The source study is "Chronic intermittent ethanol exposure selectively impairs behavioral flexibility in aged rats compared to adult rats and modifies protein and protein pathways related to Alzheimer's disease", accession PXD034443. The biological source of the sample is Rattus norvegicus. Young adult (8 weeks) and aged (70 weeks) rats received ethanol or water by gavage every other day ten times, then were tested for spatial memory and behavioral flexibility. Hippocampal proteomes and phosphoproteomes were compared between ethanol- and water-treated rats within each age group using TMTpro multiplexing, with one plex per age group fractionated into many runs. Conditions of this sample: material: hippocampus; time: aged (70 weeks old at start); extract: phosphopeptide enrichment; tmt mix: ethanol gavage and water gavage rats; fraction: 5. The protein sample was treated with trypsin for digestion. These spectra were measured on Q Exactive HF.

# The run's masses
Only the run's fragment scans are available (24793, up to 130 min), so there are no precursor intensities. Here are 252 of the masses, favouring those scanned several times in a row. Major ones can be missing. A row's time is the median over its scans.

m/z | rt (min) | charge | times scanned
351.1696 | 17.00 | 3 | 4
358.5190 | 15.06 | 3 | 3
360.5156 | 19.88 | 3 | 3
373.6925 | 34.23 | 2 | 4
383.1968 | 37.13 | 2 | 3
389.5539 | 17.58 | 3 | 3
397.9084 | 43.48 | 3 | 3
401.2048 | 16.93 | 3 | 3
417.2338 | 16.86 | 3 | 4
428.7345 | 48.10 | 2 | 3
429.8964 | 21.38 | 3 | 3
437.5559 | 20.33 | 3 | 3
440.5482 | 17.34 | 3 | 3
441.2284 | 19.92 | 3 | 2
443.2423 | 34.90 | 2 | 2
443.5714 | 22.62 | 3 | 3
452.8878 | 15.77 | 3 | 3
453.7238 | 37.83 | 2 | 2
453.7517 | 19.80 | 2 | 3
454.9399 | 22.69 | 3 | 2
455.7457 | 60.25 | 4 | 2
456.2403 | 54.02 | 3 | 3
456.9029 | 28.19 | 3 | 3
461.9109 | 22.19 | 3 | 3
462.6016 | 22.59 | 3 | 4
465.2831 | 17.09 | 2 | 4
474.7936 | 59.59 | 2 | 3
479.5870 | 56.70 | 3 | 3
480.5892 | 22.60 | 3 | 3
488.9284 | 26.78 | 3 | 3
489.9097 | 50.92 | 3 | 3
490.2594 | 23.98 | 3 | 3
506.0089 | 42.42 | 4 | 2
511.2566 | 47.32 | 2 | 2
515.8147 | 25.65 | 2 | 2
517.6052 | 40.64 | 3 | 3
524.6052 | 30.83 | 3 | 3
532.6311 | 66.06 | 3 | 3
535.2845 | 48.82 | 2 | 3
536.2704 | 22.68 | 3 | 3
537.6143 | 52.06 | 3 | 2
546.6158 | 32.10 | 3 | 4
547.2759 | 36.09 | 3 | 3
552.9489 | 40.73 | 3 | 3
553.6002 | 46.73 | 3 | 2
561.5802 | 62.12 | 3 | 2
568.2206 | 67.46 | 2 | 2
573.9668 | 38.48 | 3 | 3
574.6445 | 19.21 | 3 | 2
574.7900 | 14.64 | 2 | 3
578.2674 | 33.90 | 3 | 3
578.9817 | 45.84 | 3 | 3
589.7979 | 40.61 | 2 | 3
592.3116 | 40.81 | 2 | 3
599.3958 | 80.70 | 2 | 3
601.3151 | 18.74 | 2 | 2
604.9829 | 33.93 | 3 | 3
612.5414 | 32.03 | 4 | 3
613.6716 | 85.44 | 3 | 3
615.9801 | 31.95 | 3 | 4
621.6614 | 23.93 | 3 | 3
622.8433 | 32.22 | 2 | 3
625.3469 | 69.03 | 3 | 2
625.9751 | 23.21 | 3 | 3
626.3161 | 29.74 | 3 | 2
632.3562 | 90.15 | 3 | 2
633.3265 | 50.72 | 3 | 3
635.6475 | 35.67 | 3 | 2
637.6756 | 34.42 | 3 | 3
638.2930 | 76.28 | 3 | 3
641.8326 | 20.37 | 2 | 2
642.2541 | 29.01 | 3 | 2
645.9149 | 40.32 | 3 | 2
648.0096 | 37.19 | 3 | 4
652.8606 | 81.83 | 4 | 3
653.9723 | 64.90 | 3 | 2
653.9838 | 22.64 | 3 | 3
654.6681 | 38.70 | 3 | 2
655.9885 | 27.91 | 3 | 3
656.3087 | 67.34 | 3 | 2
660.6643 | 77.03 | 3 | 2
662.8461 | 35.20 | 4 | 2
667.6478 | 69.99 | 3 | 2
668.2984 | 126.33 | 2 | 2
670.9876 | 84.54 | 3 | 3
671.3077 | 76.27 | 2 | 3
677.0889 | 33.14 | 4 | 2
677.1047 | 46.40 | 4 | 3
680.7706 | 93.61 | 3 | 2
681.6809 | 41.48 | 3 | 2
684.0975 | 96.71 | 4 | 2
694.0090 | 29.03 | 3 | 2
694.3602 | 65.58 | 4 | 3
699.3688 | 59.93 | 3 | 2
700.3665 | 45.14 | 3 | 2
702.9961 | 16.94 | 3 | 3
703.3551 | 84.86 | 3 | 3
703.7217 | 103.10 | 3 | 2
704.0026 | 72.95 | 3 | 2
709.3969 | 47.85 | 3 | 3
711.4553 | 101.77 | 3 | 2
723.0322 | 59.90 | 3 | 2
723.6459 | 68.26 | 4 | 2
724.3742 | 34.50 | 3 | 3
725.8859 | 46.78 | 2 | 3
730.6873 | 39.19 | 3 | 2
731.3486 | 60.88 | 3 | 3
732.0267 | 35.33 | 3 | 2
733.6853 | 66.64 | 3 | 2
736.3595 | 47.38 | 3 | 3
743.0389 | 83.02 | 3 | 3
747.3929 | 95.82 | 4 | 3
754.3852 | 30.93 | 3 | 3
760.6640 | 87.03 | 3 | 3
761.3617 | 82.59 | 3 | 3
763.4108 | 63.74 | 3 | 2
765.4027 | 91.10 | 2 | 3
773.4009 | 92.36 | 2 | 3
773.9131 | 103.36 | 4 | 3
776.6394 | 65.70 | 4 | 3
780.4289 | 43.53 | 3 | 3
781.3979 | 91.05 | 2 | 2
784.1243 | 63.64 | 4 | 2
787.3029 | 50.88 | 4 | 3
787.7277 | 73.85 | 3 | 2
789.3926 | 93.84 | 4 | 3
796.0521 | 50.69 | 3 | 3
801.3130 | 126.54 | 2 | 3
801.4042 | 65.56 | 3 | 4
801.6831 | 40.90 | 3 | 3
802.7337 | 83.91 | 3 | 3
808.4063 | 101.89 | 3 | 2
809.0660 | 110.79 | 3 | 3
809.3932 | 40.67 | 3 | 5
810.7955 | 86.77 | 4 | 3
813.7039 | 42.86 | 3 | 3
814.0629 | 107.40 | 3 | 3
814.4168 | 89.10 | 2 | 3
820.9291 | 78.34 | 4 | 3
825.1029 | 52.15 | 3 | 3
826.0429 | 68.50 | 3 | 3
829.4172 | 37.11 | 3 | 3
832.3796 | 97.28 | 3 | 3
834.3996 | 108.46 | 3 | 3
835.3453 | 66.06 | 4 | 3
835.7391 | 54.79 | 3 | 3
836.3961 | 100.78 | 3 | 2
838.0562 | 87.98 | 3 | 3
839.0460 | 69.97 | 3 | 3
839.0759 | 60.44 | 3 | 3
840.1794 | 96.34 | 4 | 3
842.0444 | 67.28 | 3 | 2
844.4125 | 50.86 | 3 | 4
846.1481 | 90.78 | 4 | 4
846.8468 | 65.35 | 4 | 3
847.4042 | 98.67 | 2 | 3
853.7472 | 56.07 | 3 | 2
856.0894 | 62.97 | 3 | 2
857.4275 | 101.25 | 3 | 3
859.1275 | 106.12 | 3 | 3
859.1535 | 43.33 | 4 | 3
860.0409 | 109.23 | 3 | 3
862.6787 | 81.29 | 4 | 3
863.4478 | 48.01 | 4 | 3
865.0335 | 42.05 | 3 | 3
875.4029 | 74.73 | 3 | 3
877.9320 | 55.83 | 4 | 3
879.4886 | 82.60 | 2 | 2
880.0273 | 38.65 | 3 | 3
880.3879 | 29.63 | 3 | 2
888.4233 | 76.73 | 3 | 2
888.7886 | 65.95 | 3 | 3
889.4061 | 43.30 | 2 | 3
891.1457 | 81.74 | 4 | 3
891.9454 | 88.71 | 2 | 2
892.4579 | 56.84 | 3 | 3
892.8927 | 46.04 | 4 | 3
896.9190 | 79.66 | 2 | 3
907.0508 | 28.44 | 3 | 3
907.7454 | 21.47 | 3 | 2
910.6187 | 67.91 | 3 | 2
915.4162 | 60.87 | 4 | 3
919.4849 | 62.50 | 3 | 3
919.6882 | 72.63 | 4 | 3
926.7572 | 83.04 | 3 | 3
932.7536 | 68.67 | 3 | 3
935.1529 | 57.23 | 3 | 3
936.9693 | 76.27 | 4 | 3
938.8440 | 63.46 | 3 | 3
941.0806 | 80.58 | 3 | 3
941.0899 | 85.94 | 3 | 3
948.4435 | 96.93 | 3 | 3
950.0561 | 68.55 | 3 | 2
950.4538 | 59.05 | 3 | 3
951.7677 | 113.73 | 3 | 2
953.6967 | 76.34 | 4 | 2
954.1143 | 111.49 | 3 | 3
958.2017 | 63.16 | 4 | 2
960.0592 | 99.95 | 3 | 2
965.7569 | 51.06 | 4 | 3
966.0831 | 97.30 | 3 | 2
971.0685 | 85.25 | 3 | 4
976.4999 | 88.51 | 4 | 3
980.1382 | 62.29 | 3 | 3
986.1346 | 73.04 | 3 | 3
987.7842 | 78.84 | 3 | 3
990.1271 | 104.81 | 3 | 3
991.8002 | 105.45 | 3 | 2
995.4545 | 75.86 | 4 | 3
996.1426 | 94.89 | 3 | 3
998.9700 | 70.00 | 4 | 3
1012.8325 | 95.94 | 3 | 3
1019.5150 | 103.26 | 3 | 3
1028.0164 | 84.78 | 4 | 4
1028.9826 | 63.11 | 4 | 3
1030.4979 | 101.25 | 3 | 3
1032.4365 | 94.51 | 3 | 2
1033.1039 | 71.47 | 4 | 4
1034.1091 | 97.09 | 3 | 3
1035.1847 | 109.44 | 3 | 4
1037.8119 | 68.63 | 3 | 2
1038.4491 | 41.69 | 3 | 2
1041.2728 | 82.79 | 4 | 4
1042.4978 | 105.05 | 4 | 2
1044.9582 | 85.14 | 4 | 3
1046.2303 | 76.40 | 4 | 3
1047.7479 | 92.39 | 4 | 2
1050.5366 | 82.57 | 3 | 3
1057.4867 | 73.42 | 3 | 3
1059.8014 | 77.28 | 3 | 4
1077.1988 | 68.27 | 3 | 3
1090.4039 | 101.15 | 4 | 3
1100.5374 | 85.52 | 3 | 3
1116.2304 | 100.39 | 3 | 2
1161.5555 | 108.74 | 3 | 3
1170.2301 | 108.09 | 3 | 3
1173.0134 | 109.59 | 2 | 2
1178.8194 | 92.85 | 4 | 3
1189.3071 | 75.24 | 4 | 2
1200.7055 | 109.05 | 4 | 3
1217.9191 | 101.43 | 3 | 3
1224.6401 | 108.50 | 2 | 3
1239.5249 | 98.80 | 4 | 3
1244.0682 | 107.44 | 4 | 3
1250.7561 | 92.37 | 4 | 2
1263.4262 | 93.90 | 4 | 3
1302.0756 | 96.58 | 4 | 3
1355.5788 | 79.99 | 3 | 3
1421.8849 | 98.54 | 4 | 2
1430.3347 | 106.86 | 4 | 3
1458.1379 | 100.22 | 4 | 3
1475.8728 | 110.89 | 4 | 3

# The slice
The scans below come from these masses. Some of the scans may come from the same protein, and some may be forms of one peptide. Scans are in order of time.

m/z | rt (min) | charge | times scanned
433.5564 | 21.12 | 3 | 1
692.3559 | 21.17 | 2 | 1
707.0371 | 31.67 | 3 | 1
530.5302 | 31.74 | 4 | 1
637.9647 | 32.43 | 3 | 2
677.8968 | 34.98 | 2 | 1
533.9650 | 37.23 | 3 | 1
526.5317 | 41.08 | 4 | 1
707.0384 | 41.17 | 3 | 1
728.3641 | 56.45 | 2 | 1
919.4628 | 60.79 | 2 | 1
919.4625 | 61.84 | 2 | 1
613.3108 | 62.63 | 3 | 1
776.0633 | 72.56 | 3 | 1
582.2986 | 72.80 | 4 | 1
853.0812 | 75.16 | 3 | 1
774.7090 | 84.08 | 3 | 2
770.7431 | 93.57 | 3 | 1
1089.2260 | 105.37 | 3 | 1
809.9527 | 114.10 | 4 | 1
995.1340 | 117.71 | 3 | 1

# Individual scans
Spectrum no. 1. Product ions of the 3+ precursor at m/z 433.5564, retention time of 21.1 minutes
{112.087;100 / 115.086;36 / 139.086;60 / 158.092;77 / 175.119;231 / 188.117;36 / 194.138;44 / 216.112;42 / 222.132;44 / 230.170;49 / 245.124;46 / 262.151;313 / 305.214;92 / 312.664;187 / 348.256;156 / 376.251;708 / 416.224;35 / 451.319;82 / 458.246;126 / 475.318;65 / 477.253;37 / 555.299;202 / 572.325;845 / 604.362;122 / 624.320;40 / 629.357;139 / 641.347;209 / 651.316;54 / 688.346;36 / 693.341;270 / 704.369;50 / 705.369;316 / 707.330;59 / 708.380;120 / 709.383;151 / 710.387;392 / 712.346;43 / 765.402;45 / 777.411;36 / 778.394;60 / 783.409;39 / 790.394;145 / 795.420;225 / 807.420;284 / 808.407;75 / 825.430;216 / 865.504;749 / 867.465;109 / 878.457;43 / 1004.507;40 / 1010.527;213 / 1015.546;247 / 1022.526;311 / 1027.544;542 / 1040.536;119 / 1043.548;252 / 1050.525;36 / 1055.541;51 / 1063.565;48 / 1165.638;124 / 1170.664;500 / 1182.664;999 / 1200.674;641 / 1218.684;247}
Matched peaks:
m/z 175.119: y1 +R
m/z 262.151: y2 +S
m/z 572.325: y5 +PGR
m/z 376.251: b1 +[+304.2071]-A
m/z 158.092: y1-NH3
m/z 245.124: y2-NH3
m/z 458.246: y4-NH3
m/z 555.299: y5-NH3
m/z 641.347: y6-H3PO4
m/z 825.430: y8-H3PO4
m/z 629.357: b4-H3PO4
m/z 348.256: a1
m/z 112.087: imm(R-NH3)
m/z 305.214: whole tag
Rank 1: [+304.2071]-APSS[+79.9663]PGRSR (confidence 90%); alternatively [+304.2071]-APS[+79.9663]SPGRSR (confidence 5%)
The doubt is over which residue is modified.
Protein: Hepatic and glial cell adhesion molecule (Hepacam, A0A8I6B3X3)

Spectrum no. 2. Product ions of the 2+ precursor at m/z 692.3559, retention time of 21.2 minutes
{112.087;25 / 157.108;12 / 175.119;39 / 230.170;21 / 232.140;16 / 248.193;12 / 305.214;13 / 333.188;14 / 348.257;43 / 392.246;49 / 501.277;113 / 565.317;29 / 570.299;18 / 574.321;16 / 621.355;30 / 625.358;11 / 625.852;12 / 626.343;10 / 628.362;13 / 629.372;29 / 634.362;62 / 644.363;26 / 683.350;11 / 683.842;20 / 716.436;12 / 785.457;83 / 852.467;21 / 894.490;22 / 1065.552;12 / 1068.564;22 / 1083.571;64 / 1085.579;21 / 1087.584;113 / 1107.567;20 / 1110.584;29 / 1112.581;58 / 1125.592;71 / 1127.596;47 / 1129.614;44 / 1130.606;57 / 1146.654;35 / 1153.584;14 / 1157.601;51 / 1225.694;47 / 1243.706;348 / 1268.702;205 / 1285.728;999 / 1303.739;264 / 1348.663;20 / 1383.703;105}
Matched peaks:
m/z 175.119: y1 +R
m/z 232.140: y2 +G
m/z 333.188: y3 +T
m/z 501.277: y5 +PA
m/z 392.246: b1 +[+304.2071]-S
m/z 716.436: b4 +PAR
m/z 157.108: y1-H2O
m/z 570.299: y6-H3PO4
m/z 894.490: y9-H3PO4
m/z 785.457: b5-H3PO4
m/z 683.350: p-H2O++
m/z 683.842: p-NH3++
m/z 1383.703: p
m/z 112.087: imm(R-NH3)
m/z 305.214: whole tag
Rank 1: [+304.2071]-SPARS[+79.9663]PATGR (confidence 90%)
Protein: Hepatic and glial cell adhesion molecule (Hepacam, A0A8I6B3X3)

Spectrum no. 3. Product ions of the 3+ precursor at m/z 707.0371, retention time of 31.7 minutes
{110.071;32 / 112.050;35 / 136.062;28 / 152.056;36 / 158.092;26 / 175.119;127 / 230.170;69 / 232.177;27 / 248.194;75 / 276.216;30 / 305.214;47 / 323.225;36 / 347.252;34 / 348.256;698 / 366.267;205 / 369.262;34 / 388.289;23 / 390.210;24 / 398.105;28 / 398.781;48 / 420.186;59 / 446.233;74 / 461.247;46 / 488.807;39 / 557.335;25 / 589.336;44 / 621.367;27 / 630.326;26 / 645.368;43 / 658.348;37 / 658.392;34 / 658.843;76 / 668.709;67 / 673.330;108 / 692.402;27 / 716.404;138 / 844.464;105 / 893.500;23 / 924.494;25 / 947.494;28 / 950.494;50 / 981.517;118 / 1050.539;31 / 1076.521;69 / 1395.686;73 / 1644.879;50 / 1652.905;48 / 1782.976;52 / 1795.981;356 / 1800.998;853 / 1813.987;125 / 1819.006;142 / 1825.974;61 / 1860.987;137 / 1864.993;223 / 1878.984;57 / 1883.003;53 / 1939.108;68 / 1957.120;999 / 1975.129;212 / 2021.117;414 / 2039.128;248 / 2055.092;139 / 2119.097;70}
Matched peaks:
m/z 175.119: y1 +R
m/z 390.210: y3 +SQ
m/z 461.247: y4 +A
m/z 645.368: y6 +AI
m/z 716.404: y7 +A
m/z 844.464: y8 +Q
m/z 981.517: y9 +H
m/z 369.262: b1++ +[+304.2071]-K[+304.2071]
m/z 158.092: y1-NH3
m/z 1050.539: y10-H3PO4
m/z 589.336: b5-H3PO4++
m/z 2119.097: p
m/z 110.071: imm(H)
m/z 305.214: whole tag
Rank 1: [+304.2071]-K[+304.2071]SM[+15.9949]S[+79.9663]HQAAIASQR (confidence 75%); alternatively [+304.2071]-K[+304.2071]S[+79.9663]M[+15.9949]SHQAAIASQR (confidence 15%)
The doubt is over which residue is modified.
Protein: Similar to Vacuolar protein sorting 26 homolog (VPS26 protein homolog), isoform CRA_a (Vps26b, M0R4K2)

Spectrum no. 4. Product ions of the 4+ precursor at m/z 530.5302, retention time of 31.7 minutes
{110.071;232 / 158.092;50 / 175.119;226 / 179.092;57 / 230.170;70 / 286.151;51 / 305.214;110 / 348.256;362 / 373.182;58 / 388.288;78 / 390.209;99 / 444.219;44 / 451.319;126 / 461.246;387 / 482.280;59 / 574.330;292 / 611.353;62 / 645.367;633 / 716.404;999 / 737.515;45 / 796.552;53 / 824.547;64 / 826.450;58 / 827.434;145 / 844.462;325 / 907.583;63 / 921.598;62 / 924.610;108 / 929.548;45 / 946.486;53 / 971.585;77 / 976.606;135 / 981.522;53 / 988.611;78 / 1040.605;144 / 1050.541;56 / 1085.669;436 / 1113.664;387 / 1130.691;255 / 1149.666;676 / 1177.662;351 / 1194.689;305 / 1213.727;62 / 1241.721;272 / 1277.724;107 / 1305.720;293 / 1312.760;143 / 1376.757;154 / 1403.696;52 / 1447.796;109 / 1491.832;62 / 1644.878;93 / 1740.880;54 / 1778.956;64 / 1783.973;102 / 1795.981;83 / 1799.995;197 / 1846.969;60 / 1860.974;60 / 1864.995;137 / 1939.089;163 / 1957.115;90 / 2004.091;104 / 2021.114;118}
Matched peaks:
m/z 175.119: y1 +R
m/z 390.209: y3 +SQ
m/z 461.246: y4 +A
m/z 574.330: y5 +I
m/z 645.367: y6 +A
m/z 716.404: y7 +A
m/z 844.462: y8 +Q
m/z 981.522: y9 +H
m/z 737.515: b1 +[+304.2071]-K[+304.2071]
m/z 824.547: b2 +S
m/z 971.585: b3 +M[+15.9949]
m/z 1403.696: b6 +S[+79.9663]HQ
m/z 158.092: y1-NH3
m/z 286.151: y2-NH3
m/z 373.182: y3-NH3
m/z 444.219: y4-NH3
m/z 826.450: y8-H2O
m/z 827.434: y8-NH3
m/z 1050.541: y10-H3PO4
m/z 907.583: b3-CH4SO
m/z 1040.605: b4-H3PO4
m/z 1177.662: b5-H3PO4
m/z 1305.720: b6-H3PO4
m/z 1376.757: b7-H3PO4
m/z 1447.796: b8-H3PO4
m/z 796.552: a2
m/z 110.071: imm(H)
m/z 305.214: whole tag
Rank 1: [+304.2071]-K[+304.2071]SM[+15.9949]S[+79.9663]HQAAIASQR (confidence 99%)
Protein: Similar to Vacuolar protein sorting 26 homolog (VPS26 protein homolog), isoform CRA_a (Vps26b, M0R4K2)

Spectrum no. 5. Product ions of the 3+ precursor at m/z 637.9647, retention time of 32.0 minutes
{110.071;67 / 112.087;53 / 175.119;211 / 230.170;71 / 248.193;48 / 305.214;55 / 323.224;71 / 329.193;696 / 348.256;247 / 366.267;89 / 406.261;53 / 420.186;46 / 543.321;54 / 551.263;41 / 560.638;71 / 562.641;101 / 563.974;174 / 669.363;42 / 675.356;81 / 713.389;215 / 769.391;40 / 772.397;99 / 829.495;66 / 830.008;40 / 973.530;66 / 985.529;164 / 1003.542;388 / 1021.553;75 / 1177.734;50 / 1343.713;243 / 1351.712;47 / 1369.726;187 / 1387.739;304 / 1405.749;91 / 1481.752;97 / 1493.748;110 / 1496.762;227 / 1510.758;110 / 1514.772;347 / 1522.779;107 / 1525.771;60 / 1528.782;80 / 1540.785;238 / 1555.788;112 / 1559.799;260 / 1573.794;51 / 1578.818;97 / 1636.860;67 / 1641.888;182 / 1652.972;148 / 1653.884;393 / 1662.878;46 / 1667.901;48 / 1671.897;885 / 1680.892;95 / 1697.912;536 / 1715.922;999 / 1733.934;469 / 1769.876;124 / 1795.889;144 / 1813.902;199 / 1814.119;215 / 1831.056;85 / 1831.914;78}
Matched peaks:
m/z 175.119: y1 +R
m/z 329.193: y3 +PG
m/z 551.263: y10++
m/z 406.261: b1 +[+304.2071]-T
m/z 543.321: b2 +H
m/z 1003.542: y10-H3PO4
m/z 713.389: b4-H3PO4
m/z 110.071: imm(H)
m/z 112.087: imm(R-NH3)
m/z 305.214: whole tag
Rank 1: [+304.2071]-THTS[+79.9663]PPRAPSS[+79.9663]PGR (confidence 65%); alternatively [+304.2071]-THTS[+79.9663]PPRAPS[+79.9663]SPGR (confidence 10%); alternatively [+304.2071]-THT[+79.9663]SPPRAPSS[+79.9663]PGR (confidence 10%)
The doubt is over which residue is modified.
Protein: Hepatic and glial cell adhesion molecule (Hepacam, A0A8I6B3X3)

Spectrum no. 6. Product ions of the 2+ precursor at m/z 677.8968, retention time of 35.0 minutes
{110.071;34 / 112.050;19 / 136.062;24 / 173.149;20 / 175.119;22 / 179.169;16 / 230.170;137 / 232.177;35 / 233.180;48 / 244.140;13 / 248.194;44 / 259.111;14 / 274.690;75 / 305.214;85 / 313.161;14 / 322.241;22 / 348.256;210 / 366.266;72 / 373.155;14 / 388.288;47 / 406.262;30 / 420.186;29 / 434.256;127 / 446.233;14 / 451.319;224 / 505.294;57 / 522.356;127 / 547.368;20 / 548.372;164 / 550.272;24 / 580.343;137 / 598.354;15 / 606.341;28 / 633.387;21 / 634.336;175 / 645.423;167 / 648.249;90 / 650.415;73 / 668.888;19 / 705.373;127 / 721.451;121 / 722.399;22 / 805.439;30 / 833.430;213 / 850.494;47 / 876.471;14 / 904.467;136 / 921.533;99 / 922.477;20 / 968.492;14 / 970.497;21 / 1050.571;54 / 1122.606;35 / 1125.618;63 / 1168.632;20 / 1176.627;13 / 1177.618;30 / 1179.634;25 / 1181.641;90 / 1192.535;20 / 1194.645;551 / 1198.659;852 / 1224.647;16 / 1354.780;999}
Matched peaks:
m/z 451.319: y1 +K[+304.2071]
m/z 522.356: y2 +A
m/z 650.415: y3 +Q
m/z 721.451: y4 +A
m/z 850.494: y5 +E
m/z 921.533: y6 +A
m/z 434.256: b1 +[+304.2071]-E
m/z 505.294: b2 +A
m/z 634.336: b3 +E
m/z 705.373: b4 +A
m/z 833.430: b5 +Q
m/z 904.467: b6 +A
m/z 633.387: y3-NH3
m/z 406.262: a1
m/z 606.341: a3
m/z 805.439: a5
m/z 876.471: a6
m/z 668.888: p-H2O++
m/z 1354.780: p
m/z 305.214: whole tag
Rank 1: [+304.2071]-EAEAQAK[+304.2071] (confidence 99%)
Protein: SH3 domain-binding glutamic acid-rich-like protein 1 (Sh3bgrl, A0A8I6GHH3)

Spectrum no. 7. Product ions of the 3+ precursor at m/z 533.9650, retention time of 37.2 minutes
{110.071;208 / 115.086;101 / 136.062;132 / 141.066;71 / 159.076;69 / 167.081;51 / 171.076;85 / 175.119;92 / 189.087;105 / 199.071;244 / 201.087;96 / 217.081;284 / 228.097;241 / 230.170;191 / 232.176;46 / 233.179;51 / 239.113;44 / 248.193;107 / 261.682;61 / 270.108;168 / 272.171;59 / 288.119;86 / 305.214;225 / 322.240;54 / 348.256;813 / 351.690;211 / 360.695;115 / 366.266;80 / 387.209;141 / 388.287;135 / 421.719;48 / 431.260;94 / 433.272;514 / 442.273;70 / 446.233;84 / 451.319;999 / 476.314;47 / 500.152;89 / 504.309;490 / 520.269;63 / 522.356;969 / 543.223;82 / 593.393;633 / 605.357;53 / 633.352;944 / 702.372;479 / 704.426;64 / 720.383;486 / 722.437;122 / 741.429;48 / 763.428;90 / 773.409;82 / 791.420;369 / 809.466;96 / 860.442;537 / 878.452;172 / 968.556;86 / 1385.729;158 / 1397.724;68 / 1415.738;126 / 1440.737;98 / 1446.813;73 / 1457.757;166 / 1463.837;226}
Matched peaks:
m/z 451.319: y1 +K[+304.2071]
m/z 522.356: y2 +A
m/z 261.682: y2++
m/z 593.393: y3 +A
m/z 722.437: y4 +E
m/z 809.466: y5 +S
m/z 433.272: b1 +[+304.2071]-Q
m/z 504.309: b2 +A
m/z 633.352: b3 +E
m/z 720.383: b4 +S
m/z 791.420: b5 +A
m/z 878.452: b6 +S
m/z 704.426: y4-H2O
m/z 702.372: b4-H2O
m/z 773.409: b5-H2O
m/z 860.442: b6-H2O
m/z 476.314: a2
m/z 605.357: a3
m/z 763.428: a5
m/z 141.066: int SA-H2O
m/z 159.076: int SA
m/z 189.087: int ES-CO
m/z 199.071: int ES-H2O
m/z 201.087: int AE
m/z 217.081: int ES
m/z 270.108: int AES-H2O
m/z 288.119: int AES
m/z 305.214: whole tag
Rank 1: [+304.2071]-QAESASEAAK[+304.2071] (confidence 99%)
Protein: B-cell receptor-associated protein (Bcap31, A0A0G2JXK2)

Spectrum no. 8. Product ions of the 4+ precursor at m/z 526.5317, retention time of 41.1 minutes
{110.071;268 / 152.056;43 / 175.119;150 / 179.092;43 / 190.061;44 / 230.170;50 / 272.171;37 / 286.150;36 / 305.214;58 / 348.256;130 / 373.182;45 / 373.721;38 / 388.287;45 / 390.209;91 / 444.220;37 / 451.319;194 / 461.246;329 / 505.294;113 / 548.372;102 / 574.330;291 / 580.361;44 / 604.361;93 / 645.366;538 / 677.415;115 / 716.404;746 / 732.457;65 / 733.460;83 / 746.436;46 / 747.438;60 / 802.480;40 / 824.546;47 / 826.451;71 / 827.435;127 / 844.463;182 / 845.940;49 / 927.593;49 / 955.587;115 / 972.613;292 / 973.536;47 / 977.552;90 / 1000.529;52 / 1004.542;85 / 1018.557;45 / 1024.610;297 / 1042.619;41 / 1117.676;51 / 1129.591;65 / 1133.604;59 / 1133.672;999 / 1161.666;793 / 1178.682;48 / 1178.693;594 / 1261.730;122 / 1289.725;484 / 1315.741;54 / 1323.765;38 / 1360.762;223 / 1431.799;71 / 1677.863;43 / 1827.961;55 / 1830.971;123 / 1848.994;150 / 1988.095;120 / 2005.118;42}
Compared with scan 4, this peptide measures about 15.99 Da lighter. Shared peaks include scan 4's b2, y1, y3, y4, y5, y6, y7 and y8. Shifted by that mass: scan 4's b3 to 955.587.
Matched peaks:
m/z 175.119: y1 +R
m/z 390.209: y3 +SQ
m/z 461.246: y4 +A
m/z 574.330: y5 +I
m/z 645.366: y6 +A
m/z 716.404: y7 +A
m/z 844.463: y8 +Q
m/z 824.546: b2 +[+304.2071]-K[+304.2071]S
m/z 955.587: b3 +M
m/z 286.150: y2-NH3
m/z 373.182: y3-NH3
m/z 444.220: y4-NH3
m/z 826.451: y8-H2O
m/z 827.435: y8-NH3
m/z 1024.610: b4-H3PO4
m/z 1161.666: b5-H3PO4
m/z 1289.725: b6-H3PO4
m/z 1360.762: b7-H3PO4
m/z 1431.799: b8-H3PO4
m/z 927.593: a3
m/z 110.071: imm(H)
m/z 305.214: whole tag
Rank 1: [+304.2071]-K[+304.2071]SMS[+79.9663]HQAAIASQR (confidence 99%)
Protein: Similar to Vacuolar protein sorting 26 homolog (VPS26 protein homolog), isoform CRA_a (Vps26b, M0R4K2)

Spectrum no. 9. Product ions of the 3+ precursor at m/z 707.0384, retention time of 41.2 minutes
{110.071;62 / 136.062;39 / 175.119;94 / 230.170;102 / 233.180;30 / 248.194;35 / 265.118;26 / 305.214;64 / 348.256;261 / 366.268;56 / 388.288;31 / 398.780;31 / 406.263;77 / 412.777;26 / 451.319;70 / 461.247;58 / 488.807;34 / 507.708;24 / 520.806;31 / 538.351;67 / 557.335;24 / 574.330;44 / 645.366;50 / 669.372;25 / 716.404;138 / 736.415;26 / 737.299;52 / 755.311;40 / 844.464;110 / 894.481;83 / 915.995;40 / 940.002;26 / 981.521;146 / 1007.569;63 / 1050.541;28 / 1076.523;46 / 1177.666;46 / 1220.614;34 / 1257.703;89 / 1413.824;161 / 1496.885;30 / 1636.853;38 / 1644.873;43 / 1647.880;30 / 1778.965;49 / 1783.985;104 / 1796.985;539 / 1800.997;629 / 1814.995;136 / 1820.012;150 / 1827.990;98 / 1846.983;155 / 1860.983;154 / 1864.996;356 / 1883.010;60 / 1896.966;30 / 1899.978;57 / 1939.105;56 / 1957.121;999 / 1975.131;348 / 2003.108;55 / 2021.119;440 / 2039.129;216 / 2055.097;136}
Same neutral mass as scan 4, in a different charge state, but 9 min later. Shared peaks include that scan's y1, y4, y5, y6, y7, y8 and y9.
Matched peaks:
m/z 175.119: y1 +R
m/z 461.247: y4 +ASQ
m/z 574.330: y5 +I
m/z 645.366: y6 +A
m/z 716.404: y7 +A
m/z 844.464: y8 +Q
m/z 981.521: y9 +H
m/z 412.777: b2++ +[+304.2071]-K[+304.2071]S
m/z 1050.541: y10-H3PO4
m/z 520.806: b4-H3PO4++
m/z 1177.666: b5-H3PO4
m/z 110.071: imm(H)
m/z 305.214: whole tag
Rank 1: [+304.2071]-K[+304.2071]SM[+15.9949]S[+79.9663]HQAAIASQR (confidence 85%)
Protein: Similar to Vacuolar protein sorting 26 homolog (VPS26 protein homolog), isoform CRA_a (Vps26b, M0R4K2)

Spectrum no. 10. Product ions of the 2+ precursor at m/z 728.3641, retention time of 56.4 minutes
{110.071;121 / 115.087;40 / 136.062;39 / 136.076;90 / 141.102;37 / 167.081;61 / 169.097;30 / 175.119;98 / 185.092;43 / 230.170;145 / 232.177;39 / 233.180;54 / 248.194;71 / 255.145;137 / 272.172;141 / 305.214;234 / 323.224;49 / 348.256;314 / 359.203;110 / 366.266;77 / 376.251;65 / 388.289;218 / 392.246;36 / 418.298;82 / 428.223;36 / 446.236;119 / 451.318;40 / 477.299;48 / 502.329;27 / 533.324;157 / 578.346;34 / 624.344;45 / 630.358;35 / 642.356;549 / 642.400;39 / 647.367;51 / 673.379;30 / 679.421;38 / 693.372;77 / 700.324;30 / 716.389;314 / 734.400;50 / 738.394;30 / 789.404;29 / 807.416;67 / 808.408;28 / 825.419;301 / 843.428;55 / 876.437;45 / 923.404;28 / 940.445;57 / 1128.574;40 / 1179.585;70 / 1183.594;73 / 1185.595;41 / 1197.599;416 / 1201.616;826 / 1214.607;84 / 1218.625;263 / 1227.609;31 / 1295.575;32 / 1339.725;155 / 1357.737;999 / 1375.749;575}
Matched peaks:
m/z 175.119: y1 +R
m/z 272.172: y2 +P
m/z 359.203: y3 +S
m/z 446.236: y4 +S
m/z 642.356: y6 +PV
m/z 923.404: y8 +NS[+79.9663]
m/z 418.298: b1 +[+304.2071]-L
m/z 533.324: b2 +D
m/z 647.367: b3 +N
m/z 255.145: y2-NH3
m/z 428.223: y4-H2O
m/z 624.344: y6-H2O
m/z 825.419: y8-H3PO4
m/z 940.445: y9-H3PO4
m/z 716.389: b4-H3PO4
m/z 305.214: whole tag
Rank 1: [+304.2071]-LDNS[+79.9663]PVSSPR (confidence 98%)
Protein: Zinc finger, C3H1-type containing (Zfc3h1, A0A8I6A504)

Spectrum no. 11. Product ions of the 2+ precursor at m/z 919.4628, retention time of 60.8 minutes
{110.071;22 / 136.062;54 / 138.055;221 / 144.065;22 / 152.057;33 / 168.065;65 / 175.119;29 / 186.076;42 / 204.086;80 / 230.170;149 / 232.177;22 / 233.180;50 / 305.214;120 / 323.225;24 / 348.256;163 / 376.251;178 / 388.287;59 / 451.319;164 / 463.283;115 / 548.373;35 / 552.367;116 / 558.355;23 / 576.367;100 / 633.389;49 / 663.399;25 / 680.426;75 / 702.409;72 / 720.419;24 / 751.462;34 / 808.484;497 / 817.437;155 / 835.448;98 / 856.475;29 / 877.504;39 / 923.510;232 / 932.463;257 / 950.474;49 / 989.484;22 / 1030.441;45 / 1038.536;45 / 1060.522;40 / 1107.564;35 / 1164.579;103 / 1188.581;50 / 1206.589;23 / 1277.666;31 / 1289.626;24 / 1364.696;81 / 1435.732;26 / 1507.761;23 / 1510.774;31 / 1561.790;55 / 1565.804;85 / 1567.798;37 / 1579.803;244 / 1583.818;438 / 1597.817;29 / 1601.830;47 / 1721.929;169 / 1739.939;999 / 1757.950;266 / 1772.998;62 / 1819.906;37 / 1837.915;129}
Matched peaks:
m/z 451.319: y1 +K[+304.2071]
m/z 552.367: y2 +T
m/z 680.426: y3 +Q
m/z 751.462: y4 +A
m/z 808.484: y5 +G
m/z 923.510: y6 +D
m/z 1038.536: y7 +D
m/z 376.251: b1 +[+304.2071]-A
m/z 463.283: b2 +S
m/z 576.367: b3 +L
m/z 633.389: b4 +G
m/z 1030.441: b7 +S[+79.9663]DD
m/z 663.399: y3-NH3
m/z 1107.564: y8-H3PO4
m/z 1164.579: y9-H3PO4
m/z 1277.666: y10-H3PO4
m/z 1364.696: y11-H3PO4
m/z 558.355: b3-H2O
m/z 702.409: b5-H3PO4
m/z 817.437: b6-H3PO4
m/z 932.463: b7-H3PO4
m/z 989.484: b8-H3PO4
m/z 1060.522: b9-H3PO4
m/z 1188.581: b10-H3PO4
m/z 1289.626: b11-H3PO4
m/z 348.256: a1
m/z 548.373: a3
m/z 1837.915: p
m/z 305.214: whole tag
Rank 1: [+304.2071]-ASLGS[+79.9663]DDGAQTK[+304.2071] (confidence 99%)
Protein: Adenylate cyclase type 9 (Adcy9, M0R5U4)

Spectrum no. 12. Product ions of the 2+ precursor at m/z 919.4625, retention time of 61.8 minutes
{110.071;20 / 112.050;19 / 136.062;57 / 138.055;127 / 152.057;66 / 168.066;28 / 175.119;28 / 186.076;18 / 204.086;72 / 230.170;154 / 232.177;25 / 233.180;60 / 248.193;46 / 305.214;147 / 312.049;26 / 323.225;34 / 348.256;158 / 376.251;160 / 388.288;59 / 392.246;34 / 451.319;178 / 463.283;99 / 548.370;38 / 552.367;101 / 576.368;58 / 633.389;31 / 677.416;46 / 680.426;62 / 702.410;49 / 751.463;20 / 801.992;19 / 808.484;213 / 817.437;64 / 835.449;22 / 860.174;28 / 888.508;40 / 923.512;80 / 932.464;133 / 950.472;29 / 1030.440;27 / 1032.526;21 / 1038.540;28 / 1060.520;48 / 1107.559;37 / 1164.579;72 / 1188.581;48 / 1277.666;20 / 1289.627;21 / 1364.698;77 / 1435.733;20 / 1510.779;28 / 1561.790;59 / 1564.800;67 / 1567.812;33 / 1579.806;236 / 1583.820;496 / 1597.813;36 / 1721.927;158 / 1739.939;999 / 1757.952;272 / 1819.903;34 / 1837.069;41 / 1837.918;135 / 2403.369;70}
Same precursor as scan 11. Shared peaks include scan 11's b7, y1, y2, y3, y4, y5, y6 and y7.
Matched peaks:
m/z 451.319: y1 +K[+304.2071]
m/z 552.367: y2 +T
m/z 680.426: y3 +Q
m/z 751.463: y4 +A
m/z 808.484: y5 +G
m/z 923.512: y6 +D
m/z 1038.540: y7 +D
m/z 376.251: b1 +[+304.2071]-A
m/z 463.283: b2 +S
m/z 576.368: b3 +L
m/z 633.389: b4 +G
m/z 1030.440: b7 +S[+79.9663]DD
m/z 1107.559: y8-H3PO4
m/z 1164.579: y9-H3PO4
m/z 1277.666: y10-H3PO4
m/z 1364.698: y11-H3PO4
m/z 702.410: b5-H3PO4
m/z 817.437: b6-H3PO4
m/z 932.464: b7-H3PO4
m/z 1060.520: b9-H3PO4
m/z 1188.581: b10-H3PO4
m/z 1289.627: b11-H3PO4
m/z 348.256: a1
m/z 548.370: a3
m/z 1837.918: p
m/z 305.214: whole tag
Rank 1: [+304.2071]-ASLGS[+79.9663]DDGAQTK[+304.2071] (confidence 99%)
Protein: Adenylate cyclase type 9 (Adcy9, M0R5U4)

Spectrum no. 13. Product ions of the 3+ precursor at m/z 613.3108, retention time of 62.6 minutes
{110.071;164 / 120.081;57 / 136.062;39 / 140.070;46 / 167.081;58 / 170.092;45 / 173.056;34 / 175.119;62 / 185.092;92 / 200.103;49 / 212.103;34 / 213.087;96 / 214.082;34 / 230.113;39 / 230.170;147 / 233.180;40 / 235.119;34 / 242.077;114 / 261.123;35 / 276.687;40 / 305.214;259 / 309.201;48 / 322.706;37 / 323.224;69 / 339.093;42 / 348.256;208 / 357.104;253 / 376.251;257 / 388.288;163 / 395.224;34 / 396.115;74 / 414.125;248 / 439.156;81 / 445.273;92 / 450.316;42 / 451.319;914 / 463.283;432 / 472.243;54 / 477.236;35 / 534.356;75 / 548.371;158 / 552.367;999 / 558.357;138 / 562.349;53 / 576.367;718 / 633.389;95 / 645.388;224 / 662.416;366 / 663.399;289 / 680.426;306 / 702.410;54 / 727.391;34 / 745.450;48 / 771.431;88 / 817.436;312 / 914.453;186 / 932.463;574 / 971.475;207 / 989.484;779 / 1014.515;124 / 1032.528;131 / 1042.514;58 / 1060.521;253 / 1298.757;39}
Same neutral mass as scan 12, in a different charge state. The peaks in common include scan 12's b1, b2, b3, b4, y1, y2 and y3.
Matched peaks:
m/z 451.319: y1 +K[+304.2071]
m/z 552.367: y2 +T
m/z 276.687: y2++
m/z 680.426: y3 +Q
m/z 376.251: b1 +[+304.2071]-A
m/z 463.283: b2 +S
m/z 576.367: b3 +L
m/z 633.389: b4 +G
m/z 534.356: y2-H2O
m/z 662.416: y3-H2O
m/z 663.399: y3-NH3
m/z 445.273: b2-H2O
m/z 558.357: b3-H2O
m/z 702.410: b5-H3PO4
m/z 817.436: b6-H3PO4
m/z 932.463: b7-H3PO4
m/z 989.484: b8-H3PO4
m/z 1060.521: b9-H3PO4
m/z 348.256: a1
m/z 548.371: a3
m/z 173.056: int DG
m/z 200.103: int AQ
m/z 212.103: int QT-H2O
m/z 230.113: int QT
m/z 305.214: whole tag
Rank 1: [+304.2071]-ASLGS[+79.9663]DDGAQTK[+304.2071] (confidence 99%)
Protein: Adenylate cyclase type 9 (Adcy9, M0R5U4)

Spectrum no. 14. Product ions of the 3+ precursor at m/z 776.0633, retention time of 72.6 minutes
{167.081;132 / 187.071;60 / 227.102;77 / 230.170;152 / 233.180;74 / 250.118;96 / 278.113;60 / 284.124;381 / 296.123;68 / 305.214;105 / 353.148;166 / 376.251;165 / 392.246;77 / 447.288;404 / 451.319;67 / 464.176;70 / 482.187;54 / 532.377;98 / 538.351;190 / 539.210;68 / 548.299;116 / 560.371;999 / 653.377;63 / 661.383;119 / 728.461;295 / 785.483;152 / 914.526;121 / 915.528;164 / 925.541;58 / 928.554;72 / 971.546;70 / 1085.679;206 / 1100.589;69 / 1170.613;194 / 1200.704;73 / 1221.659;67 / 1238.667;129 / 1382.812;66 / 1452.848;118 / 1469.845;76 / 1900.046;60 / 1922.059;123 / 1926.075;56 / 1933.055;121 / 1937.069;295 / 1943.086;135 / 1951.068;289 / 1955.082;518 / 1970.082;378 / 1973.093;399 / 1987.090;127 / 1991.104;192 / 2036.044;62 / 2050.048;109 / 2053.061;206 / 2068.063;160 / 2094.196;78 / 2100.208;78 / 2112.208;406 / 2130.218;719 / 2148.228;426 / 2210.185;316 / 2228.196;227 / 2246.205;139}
Matched peaks:
m/z 451.319: y1 +K[+304.2071]
m/z 538.351: y2 +S
m/z 653.377: y3 +D
m/z 1085.679: y4 +K[+304.2071]
m/z 1200.704: y5 +D
m/z 392.246: b1 +[+304.2071]-S
m/z 1382.812: y7-H3PO4
m/z 1469.845: y8-H3PO4
m/z 548.299: b3-H3PO4
m/z 661.383: b4-H3PO4
m/z 305.214: whole tag
Rank 1: [+304.2071]-SS[+79.9663]SISS[+79.9663]IDK[+304.2071]DSK[+304.2071] (confidence 30%); alternatively [+304.2071]-SSS[+79.9663]ISS[+79.9663]IDK[+304.2071]DSK[+304.2071] (confidence 25%); alternatively [+304.2071]-SS[+79.9663]SIS[+79.9663]SIDK[+304.2071]DSK[+304.2071] (confidence 20%); alternatively [+304.2071]-SSS[+79.9663]IS[+79.9663]SIDK[+304.2071]DSK[+304.2071] (confidence 15%)
The doubt is over which residue is modified.
Protein: Syntaxin binding protein 5L (Stxbp5l, A0ABK0LEH5)

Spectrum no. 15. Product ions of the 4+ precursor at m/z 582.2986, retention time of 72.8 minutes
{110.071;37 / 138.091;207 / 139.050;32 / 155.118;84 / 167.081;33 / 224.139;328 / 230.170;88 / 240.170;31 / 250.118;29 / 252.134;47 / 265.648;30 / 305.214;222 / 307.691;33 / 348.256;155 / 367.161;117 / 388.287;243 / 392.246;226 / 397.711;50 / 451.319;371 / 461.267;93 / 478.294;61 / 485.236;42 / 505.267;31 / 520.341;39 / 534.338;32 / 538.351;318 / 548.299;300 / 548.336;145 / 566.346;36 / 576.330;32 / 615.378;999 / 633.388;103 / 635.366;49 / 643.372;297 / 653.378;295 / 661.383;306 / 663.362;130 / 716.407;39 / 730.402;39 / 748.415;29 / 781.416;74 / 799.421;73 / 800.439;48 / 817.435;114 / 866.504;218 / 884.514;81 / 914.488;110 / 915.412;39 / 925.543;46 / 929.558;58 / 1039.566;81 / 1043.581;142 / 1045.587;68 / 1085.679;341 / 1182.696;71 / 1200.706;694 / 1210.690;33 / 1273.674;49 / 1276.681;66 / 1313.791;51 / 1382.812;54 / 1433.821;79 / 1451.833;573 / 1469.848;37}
Matched peaks:
m/z 451.319: y1 +K[+304.2071]
m/z 538.351: y2 +S
m/z 653.378: y3 +D
m/z 1085.679: y4 +K[+304.2071]
m/z 1200.706: y5 +D
m/z 1313.791: y6 +I
m/z 392.246: b1 +[+304.2071]-S
m/z 520.341: y2-H2O
m/z 635.366: y3-H2O
m/z 534.338: y4-H2O++
m/z 1182.696: y5-H2O
m/z 1382.812: y7-H3PO4
m/z 1469.848: y8-H3PO4
m/z 461.267: b2-H3PO4
m/z 548.299: b3-H3PO4
m/z 661.383: b4-H3PO4
m/z 748.415: b5-H3PO4
m/z 915.412: b6-H3PO4
m/z 663.362: int DK[+304.2071]D
m/z 305.214: whole tag
Rank 1: [+304.2071]-SS[+79.9663]SISS[+79.9663]IDK[+304.2071]DSK[+304.2071] (confidence 55%); alternatively [+304.2071]-SSS[+79.9663]ISS[+79.9663]IDK[+304.2071]DSK[+304.2071] (confidence 35%)
The doubt is over which residue is modified.
Protein: Syntaxin binding protein 5L (Stxbp5l, A0ABK0LEH5)

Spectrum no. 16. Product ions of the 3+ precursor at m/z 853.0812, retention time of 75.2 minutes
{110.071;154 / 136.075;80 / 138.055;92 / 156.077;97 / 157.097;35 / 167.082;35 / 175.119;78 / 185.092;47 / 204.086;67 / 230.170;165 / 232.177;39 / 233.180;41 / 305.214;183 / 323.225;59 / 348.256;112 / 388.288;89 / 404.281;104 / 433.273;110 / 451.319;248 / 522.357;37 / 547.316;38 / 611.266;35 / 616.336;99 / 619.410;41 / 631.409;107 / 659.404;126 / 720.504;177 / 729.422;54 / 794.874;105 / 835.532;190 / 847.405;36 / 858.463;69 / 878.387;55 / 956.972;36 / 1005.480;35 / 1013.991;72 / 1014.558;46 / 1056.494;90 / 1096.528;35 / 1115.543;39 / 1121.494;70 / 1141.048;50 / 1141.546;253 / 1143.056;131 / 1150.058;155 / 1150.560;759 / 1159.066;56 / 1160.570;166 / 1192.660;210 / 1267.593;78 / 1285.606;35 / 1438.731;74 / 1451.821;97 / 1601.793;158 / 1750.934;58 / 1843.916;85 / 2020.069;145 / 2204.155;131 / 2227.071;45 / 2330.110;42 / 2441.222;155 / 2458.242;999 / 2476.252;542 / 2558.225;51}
Matched peaks:
m/z 451.319: y1 +K[+304.2071]
m/z 720.504: y3 +RL
m/z 835.532: y4 +D
m/z 1192.660: y7 +QND
m/z 1438.731: y9 +MD
m/z 1601.793: y10 +Y
m/z 1843.916: y12 +LE
m/z 433.273: b1 +[+304.2071]-Q
m/z 547.316: b2 +N
m/z 956.972: y13-H3PO4++
m/z 1013.991: y14-H3PO4++
m/z 616.336: b3-H3PO4
m/z 729.422: b4-H3PO4
m/z 858.463: b5-H3PO4
m/z 1267.593: b8-H3PO4
m/z 847.405: p-NH3+++
m/z 136.075: imm(Y)
m/z 305.214: whole tag
Rank 1: [+304.2071]-QNS[+79.9663]LEYMDQNDDRLK[+304.2071] (confidence 99%)
Protein: Hepatic and glial cell adhesion molecule (Hepacam, A0A8I6B3X3)

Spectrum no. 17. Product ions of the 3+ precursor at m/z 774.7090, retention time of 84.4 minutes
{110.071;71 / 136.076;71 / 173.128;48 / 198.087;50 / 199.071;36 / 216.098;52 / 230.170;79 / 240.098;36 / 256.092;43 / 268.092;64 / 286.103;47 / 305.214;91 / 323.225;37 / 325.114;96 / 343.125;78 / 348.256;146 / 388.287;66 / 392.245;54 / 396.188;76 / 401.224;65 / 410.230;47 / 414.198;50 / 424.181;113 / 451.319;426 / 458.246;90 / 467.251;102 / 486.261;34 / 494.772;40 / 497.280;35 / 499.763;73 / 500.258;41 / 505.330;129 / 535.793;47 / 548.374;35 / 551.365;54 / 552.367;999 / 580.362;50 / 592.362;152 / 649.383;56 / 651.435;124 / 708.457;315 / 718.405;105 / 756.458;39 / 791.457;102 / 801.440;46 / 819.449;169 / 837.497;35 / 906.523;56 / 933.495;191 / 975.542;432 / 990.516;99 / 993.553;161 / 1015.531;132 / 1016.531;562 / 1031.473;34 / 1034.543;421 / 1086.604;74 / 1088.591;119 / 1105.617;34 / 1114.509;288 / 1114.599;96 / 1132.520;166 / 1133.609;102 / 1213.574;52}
Matched peaks:
m/z 451.319: y1 +K[+304.2071]
m/z 552.367: y2 +T
m/z 651.435: y3 +V
m/z 708.457: y4 +G
m/z 837.497: y5 +E
m/z 392.245: b1 +[+304.2071]-S
m/z 505.330: b2 +L
m/z 592.362: b3 +S
m/z 649.383: b4 +G
m/z 1031.473: b7 +S[+79.9663]TN
m/z 1132.520: b8 +T
m/z 906.523: y6-H3PO4
m/z 993.553: y7-H3PO4
m/z 497.280: y7-H3PO4++
m/z 718.405: b5-H3PO4
m/z 819.449: b6-H3PO4
m/z 933.495: b7-H3PO4
m/z 1034.543: b8-H3PO4
m/z 1114.509: b8-H2O
m/z 1133.609: b9-H3PO4
m/z 1213.574: b9-H2O
m/z 198.087: int TN-H2O
m/z 216.098: int TN
m/z 305.214: whole tag
Rank 1: [+304.2071]-SLSGS[+79.9663]TNTVSS[+79.9663]EGVTK[+304.2071] (confidence 75%); alternatively [+304.2071]-SLSGST[+79.9663]NTVSS[+79.9663]EGVTK[+304.2071] (confidence 15%); alternatively [+304.2071]-SLSGS[+79.9663]TNTVS[+79.9663]SEGVTK[+304.2071] (confidence 10%)
The doubt is over which residue is modified.
Protein: Syntaxin binding protein 5L (Stxbp5l, A0ABK0LEH5)

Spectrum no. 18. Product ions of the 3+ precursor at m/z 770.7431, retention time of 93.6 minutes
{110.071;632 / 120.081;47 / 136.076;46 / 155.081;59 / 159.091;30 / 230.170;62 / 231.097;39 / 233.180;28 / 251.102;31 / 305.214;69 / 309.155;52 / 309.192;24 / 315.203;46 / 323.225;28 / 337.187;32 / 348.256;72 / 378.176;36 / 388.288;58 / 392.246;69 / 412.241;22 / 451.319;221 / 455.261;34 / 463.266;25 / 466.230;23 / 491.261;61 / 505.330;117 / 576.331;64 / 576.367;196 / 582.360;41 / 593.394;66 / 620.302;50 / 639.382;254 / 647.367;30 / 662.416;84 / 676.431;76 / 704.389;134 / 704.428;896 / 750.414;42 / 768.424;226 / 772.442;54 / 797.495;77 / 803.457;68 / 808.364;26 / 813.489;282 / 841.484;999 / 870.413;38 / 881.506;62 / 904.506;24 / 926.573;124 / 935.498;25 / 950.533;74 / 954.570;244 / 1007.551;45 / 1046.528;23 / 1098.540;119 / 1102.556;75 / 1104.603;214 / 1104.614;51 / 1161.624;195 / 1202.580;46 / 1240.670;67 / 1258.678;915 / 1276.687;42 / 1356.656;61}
Matched peaks:
m/z 451.319: y1 +K[+304.2071]
m/z 582.360: y2 +M
m/z 639.382: y3 +G
m/z 768.424: y4 +E
m/z 881.506: y5 +I
m/z 1202.580: y8 +PGS[+79.9663]
m/z 1356.656: y10 +PG
m/z 392.246: b1 +[+304.2071]-S
m/z 505.330: b2 +L
m/z 576.367: b3 +A
m/z 704.428: b4 +Q
m/z 841.484: b5 +H
m/z 954.570: b6 +I
m/z 750.414: y4-H2O
m/z 950.533: y6-H3PO4
m/z 1007.551: y7-H3PO4
m/z 1104.603: y8-H3PO4
m/z 1161.624: y9-H3PO4
m/z 1258.678: y10-H3PO4
m/z 412.241: b5-H2O++
m/z 676.431: a4
m/z 813.489: a5
m/z 926.573: a6
m/z 155.081: int PG
m/z 309.155: int PGPG
m/z 110.071: imm(H)
m/z 305.214: whole tag
Rank 1: [+304.2071]-SLAQHIPGPGS[+79.9663]IEGMK[+304.2071] (confidence 99%)
Protein: Syntaxin binding protein 5L (Stxbp5l, A0ABK0LEH5)

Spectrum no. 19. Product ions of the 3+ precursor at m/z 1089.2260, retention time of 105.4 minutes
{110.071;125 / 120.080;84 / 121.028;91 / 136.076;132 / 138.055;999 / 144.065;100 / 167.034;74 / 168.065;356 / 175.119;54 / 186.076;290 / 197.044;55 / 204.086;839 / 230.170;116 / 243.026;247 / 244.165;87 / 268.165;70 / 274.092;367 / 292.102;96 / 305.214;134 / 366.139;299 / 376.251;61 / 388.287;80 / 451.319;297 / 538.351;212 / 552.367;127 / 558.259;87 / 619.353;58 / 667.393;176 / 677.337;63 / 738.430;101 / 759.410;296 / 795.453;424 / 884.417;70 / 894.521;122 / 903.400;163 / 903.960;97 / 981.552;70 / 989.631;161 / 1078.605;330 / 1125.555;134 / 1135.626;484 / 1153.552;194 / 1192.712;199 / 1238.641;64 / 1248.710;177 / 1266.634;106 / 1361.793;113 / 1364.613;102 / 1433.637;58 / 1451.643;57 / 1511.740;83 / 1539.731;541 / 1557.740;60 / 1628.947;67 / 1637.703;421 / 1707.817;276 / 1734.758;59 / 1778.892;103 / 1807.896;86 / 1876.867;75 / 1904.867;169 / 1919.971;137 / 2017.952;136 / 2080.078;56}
Matched peaks:
m/z 451.319: y1 +K[+304.2071]
m/z 538.351: y2 +S
m/z 667.393: y3 +E
m/z 738.430: y4 +A
m/z 795.453: y5 +G
m/z 894.521: y6 +V
m/z 981.552: y7 +S
m/z 1078.605: y8 +P
m/z 1135.626: y9 +G
m/z 1248.710: y10 +L
m/z 1361.793: y11 +L
m/z 1628.947: y14 +PAV
m/z 376.251: b1 +[+304.2071]-A
m/z 619.353: b3 +GW
m/z 1364.613: b9
m/z 1451.643: b10 +S
m/z 1637.703: b12 +GE
m/z 1734.758: b13 +P
m/z 903.400: b14++ +A
m/z 1904.867: b15 +V
m/z 2017.952: b16 +L
m/z 759.410: b5-H3PO4
m/z 1153.552: b8-H3PO4
m/z 1266.634: b9-H3PO4
m/z 1433.637: b10-H2O
m/z 677.337: b10-H3PO4++
m/z 1539.731: b12-H3PO4
m/z 1707.817: b14-H3PO4
m/z 1919.971: b16-H3PO4
m/z 1876.867: a15
m/z 268.165: int PAV
m/z 110.071: imm(H)
m/z 305.214: whole tag
Rank 1: [+304.2071]-AGWAS[+79.9663]PC[+57.0215]HLSGEPAVLLGPSVGAESK[+304.2071] (confidence 99%)
Protein: Retinoic acid induced 1 (Rai1, A0A0G2K4G0)

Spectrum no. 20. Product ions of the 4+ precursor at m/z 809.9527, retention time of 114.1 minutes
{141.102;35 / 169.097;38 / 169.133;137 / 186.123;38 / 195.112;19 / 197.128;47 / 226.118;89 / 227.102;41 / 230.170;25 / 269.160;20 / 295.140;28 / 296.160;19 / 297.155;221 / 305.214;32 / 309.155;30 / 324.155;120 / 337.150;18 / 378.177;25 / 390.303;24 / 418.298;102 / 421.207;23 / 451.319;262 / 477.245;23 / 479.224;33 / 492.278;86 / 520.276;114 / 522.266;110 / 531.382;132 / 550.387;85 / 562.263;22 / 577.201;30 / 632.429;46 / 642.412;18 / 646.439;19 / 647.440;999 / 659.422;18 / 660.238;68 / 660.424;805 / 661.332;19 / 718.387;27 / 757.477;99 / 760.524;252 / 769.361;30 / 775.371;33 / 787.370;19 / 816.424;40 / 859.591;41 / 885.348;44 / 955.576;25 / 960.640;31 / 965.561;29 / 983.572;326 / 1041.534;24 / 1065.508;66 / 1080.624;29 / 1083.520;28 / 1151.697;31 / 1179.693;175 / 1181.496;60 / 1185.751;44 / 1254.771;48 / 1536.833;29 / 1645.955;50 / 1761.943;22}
Matched peaks:
m/z 451.319: y1 +K[+304.2071]
m/z 550.387: y2 +V
m/z 647.440: y3 +P
m/z 760.524: y4 +L
m/z 859.591: y5 +V
m/z 960.640: y6 +T
m/z 1185.751: y8 +PQ
m/z 1536.833: y11 +PSS[+79.9663]
m/z 1761.943: y13 +PQ
m/z 418.298: b1 +[+304.2071]-L
m/z 531.382: b2 +L
m/z 660.424: b3 +E
m/z 757.477: b4 +P
m/z 983.572: b6 +PE
m/z 1080.624: b7 +P
m/z 1179.693: b8 +V
m/z 1254.771: y9-H3PO4
m/z 642.412: b3-H2O
m/z 965.561: b6-H2O
m/z 390.303: a1
m/z 632.429: a3
m/z 955.576: a6
m/z 1151.697: a8
m/z 141.102: int PA-CO
m/z 169.097: int PA
m/z 169.133: int PV-CO
m/z 195.112: int PP
m/z 197.128: int PV
m/z 226.118: int QP
m/z 227.102: int EP
m/z 297.155: int PAQ
m/z 324.155: int EPP
m/z 421.207: int PPEP
m/z 520.276: int PPEPV
m/z 522.266: int PAQPQ
m/z 577.201: int PQPSS[+79.9663]
m/z 305.214: whole tag
Rank 1: [+304.2071]-LLEPPEPVPAQPQPSS[+79.9663]PQTVLPVK[+304.2071] (confidence 95%)
Protein: Ubiquitin-protein ligase E3B (Ube3b, A6J202)

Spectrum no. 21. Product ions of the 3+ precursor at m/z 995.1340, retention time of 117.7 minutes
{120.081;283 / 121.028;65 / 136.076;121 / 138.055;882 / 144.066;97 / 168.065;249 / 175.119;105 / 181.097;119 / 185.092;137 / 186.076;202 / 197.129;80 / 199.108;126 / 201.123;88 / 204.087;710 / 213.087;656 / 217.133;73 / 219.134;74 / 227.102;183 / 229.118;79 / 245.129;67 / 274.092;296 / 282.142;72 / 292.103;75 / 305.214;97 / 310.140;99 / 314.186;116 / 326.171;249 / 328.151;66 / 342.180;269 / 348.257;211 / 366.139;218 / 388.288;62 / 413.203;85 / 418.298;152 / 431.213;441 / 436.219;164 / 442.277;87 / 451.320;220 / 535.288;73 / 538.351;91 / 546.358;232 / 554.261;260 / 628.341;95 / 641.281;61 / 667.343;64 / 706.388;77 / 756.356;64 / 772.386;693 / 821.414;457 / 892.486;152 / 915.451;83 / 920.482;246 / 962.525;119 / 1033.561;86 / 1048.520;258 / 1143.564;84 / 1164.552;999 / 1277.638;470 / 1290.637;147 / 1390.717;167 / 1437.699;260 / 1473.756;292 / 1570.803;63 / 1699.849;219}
Matched peaks:
m/z 219.134: y2 +LS
m/z 431.213: y4 +PD
m/z 772.386: y7 +PPF
m/z 418.298: b1 +[+304.2071]-L
m/z 546.358: b2 +Q
m/z 706.388: b3 +C[+57.0215]
m/z 821.414: b4 +D
m/z 920.482: b5 +V
m/z 1164.552: b7 +ED
m/z 1277.638: b8 +I
m/z 1390.717: b9 +I
m/z 201.123: y2-H2O
m/z 413.203: y4-H2O
m/z 1473.756: b10-H3PO4
m/z 1570.803: b11-H3PO4
m/z 1699.849: b12-H3PO4
m/z 892.486: a5
m/z 282.142: int SPP
m/z 310.140: int PET-H2O
m/z 326.171: int PDL
m/z 328.151: int PET
m/z 342.180: int PPF
m/z 554.261: int PPFPD
m/z 641.281: int PEPETS
m/z 667.343: int PPFPDL
m/z 120.081: imm(F)
m/z 305.214: whole tag
Rank 1: [+304.2071]-LQC[+57.0215]DVEDIIT[+79.9663]PEPETSPPFPDLS (confidence 80%); alternatively [+304.2071]-LQC[+57.0215]DVEDIITPEPETS[+79.9663]PPFPDLS (confidence 20%)
The doubt is over which residue is modified.
Protein: Syntaxin binding protein 5L (Stxbp5l, A0ABK0LEH5)

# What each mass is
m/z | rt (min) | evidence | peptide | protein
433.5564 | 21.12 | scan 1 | [+304.2071]-APSS[+79.9663]PGRSR (site uncertain) | Hepacam
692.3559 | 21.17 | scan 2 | [+304.2071]-SPARS[+79.9663]PATGR | Hepacam
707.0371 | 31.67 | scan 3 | [+304.2071]-K[+304.2071]SM[+15.9949]S[+79.9663]HQAAIASQR (site uncertain) | Vps26b
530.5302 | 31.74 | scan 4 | [+304.2071]-K[+304.2071]SM[+15.9949]S[+79.9663]HQAAIASQR | Vps26b
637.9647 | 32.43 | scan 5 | [+304.2071]-THTS[+79.9663]PPRAPSS[+79.9663]PGR (site uncertain) | Hepacam
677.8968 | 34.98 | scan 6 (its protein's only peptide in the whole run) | [+304.2071]-EAEAQAK[+304.2071] | Sh3bgrl (rests on one peptide)
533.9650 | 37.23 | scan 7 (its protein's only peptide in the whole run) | [+304.2071]-QAESASEAAK[+304.2071] | Bcap31 (rests on one peptide)
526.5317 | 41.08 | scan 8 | [+304.2071]-K[+304.2071]SMS[+79.9663]HQAAIASQR | Vps26b
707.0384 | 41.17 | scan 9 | [+304.2071]-K[+304.2071]SM[+15.9949]S[+79.9663]HQAAIASQR | Vps26b
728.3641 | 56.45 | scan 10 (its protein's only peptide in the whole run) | [+304.2071]-LDNS[+79.9663]PVSSPR | Zfc3h1 (rests on one peptide)
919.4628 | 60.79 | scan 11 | [+304.2071]-ASLGS[+79.9663]DDGAQTK[+304.2071] | Adcy9
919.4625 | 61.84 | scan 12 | [+304.2071]-ASLGS[+79.9663]DDGAQTK[+304.2071] | Adcy9
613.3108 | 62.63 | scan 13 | [+304.2071]-ASLGS[+79.9663]DDGAQTK[+304.2071] | Adcy9
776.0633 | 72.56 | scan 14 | [+304.2071]-SS[+79.9663]SISS[+79.9663]IDK[+304.2071]DSK[+304.2071] (site uncertain) | Stxbp5l
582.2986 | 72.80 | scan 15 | [+304.2071]-SS[+79.9663]SISS[+79.9663]IDK[+304.2071]DSK[+304.2071] (site uncertain) | Stxbp5l
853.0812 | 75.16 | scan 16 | [+304.2071]-QNS[+79.9663]LEYMDQNDDRLK[+304.2071] | Hepacam
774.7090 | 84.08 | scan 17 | [+304.2071]-SLSGS[+79.9663]TNTVSS[+79.9663]EGVTK[+304.2071] (site uncertain) | Stxbp5l
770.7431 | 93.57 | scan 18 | [+304.2071]-SLAQHIPGPGS[+79.9663]IEGMK[+304.2071] | Stxbp5l
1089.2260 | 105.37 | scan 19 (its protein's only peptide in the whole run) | [+304.2071]-AGWAS[+79.9663]PC[+57.0215]HLSGEPAVLLGPSVGAESK[+304.2071] | Rai1 (rests on one peptide)
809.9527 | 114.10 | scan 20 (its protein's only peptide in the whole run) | [+304.2071]-LLEPPEPVPAQPQPSS[+79.9663]PQTVLPVK[+304.2071] | Ube3b (rests on one peptide)
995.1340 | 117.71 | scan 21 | [+304.2071]-LQC[+57.0215]DVEDIIT[+79.9663]PEPETSPPFPDLS (site uncertain) | Stxbp5l

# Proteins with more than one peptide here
- Scans 1, 2, 5 and 16: 4 peptides of Hepatic and glial cell adhesion molecule (Hepacam, A0A8I6B3X3). These scans cover residues 278-292 and 366-391 of its 418 residues.
- Scans 14, 15, 17, 18 and 21: 4 peptides of Syntaxin binding protein 5L (Stxbp5l, A0ABK0LEH5). These scans cover residues 558-580, 588-603, 793-804 and 1086-1101 of its 1161 residues.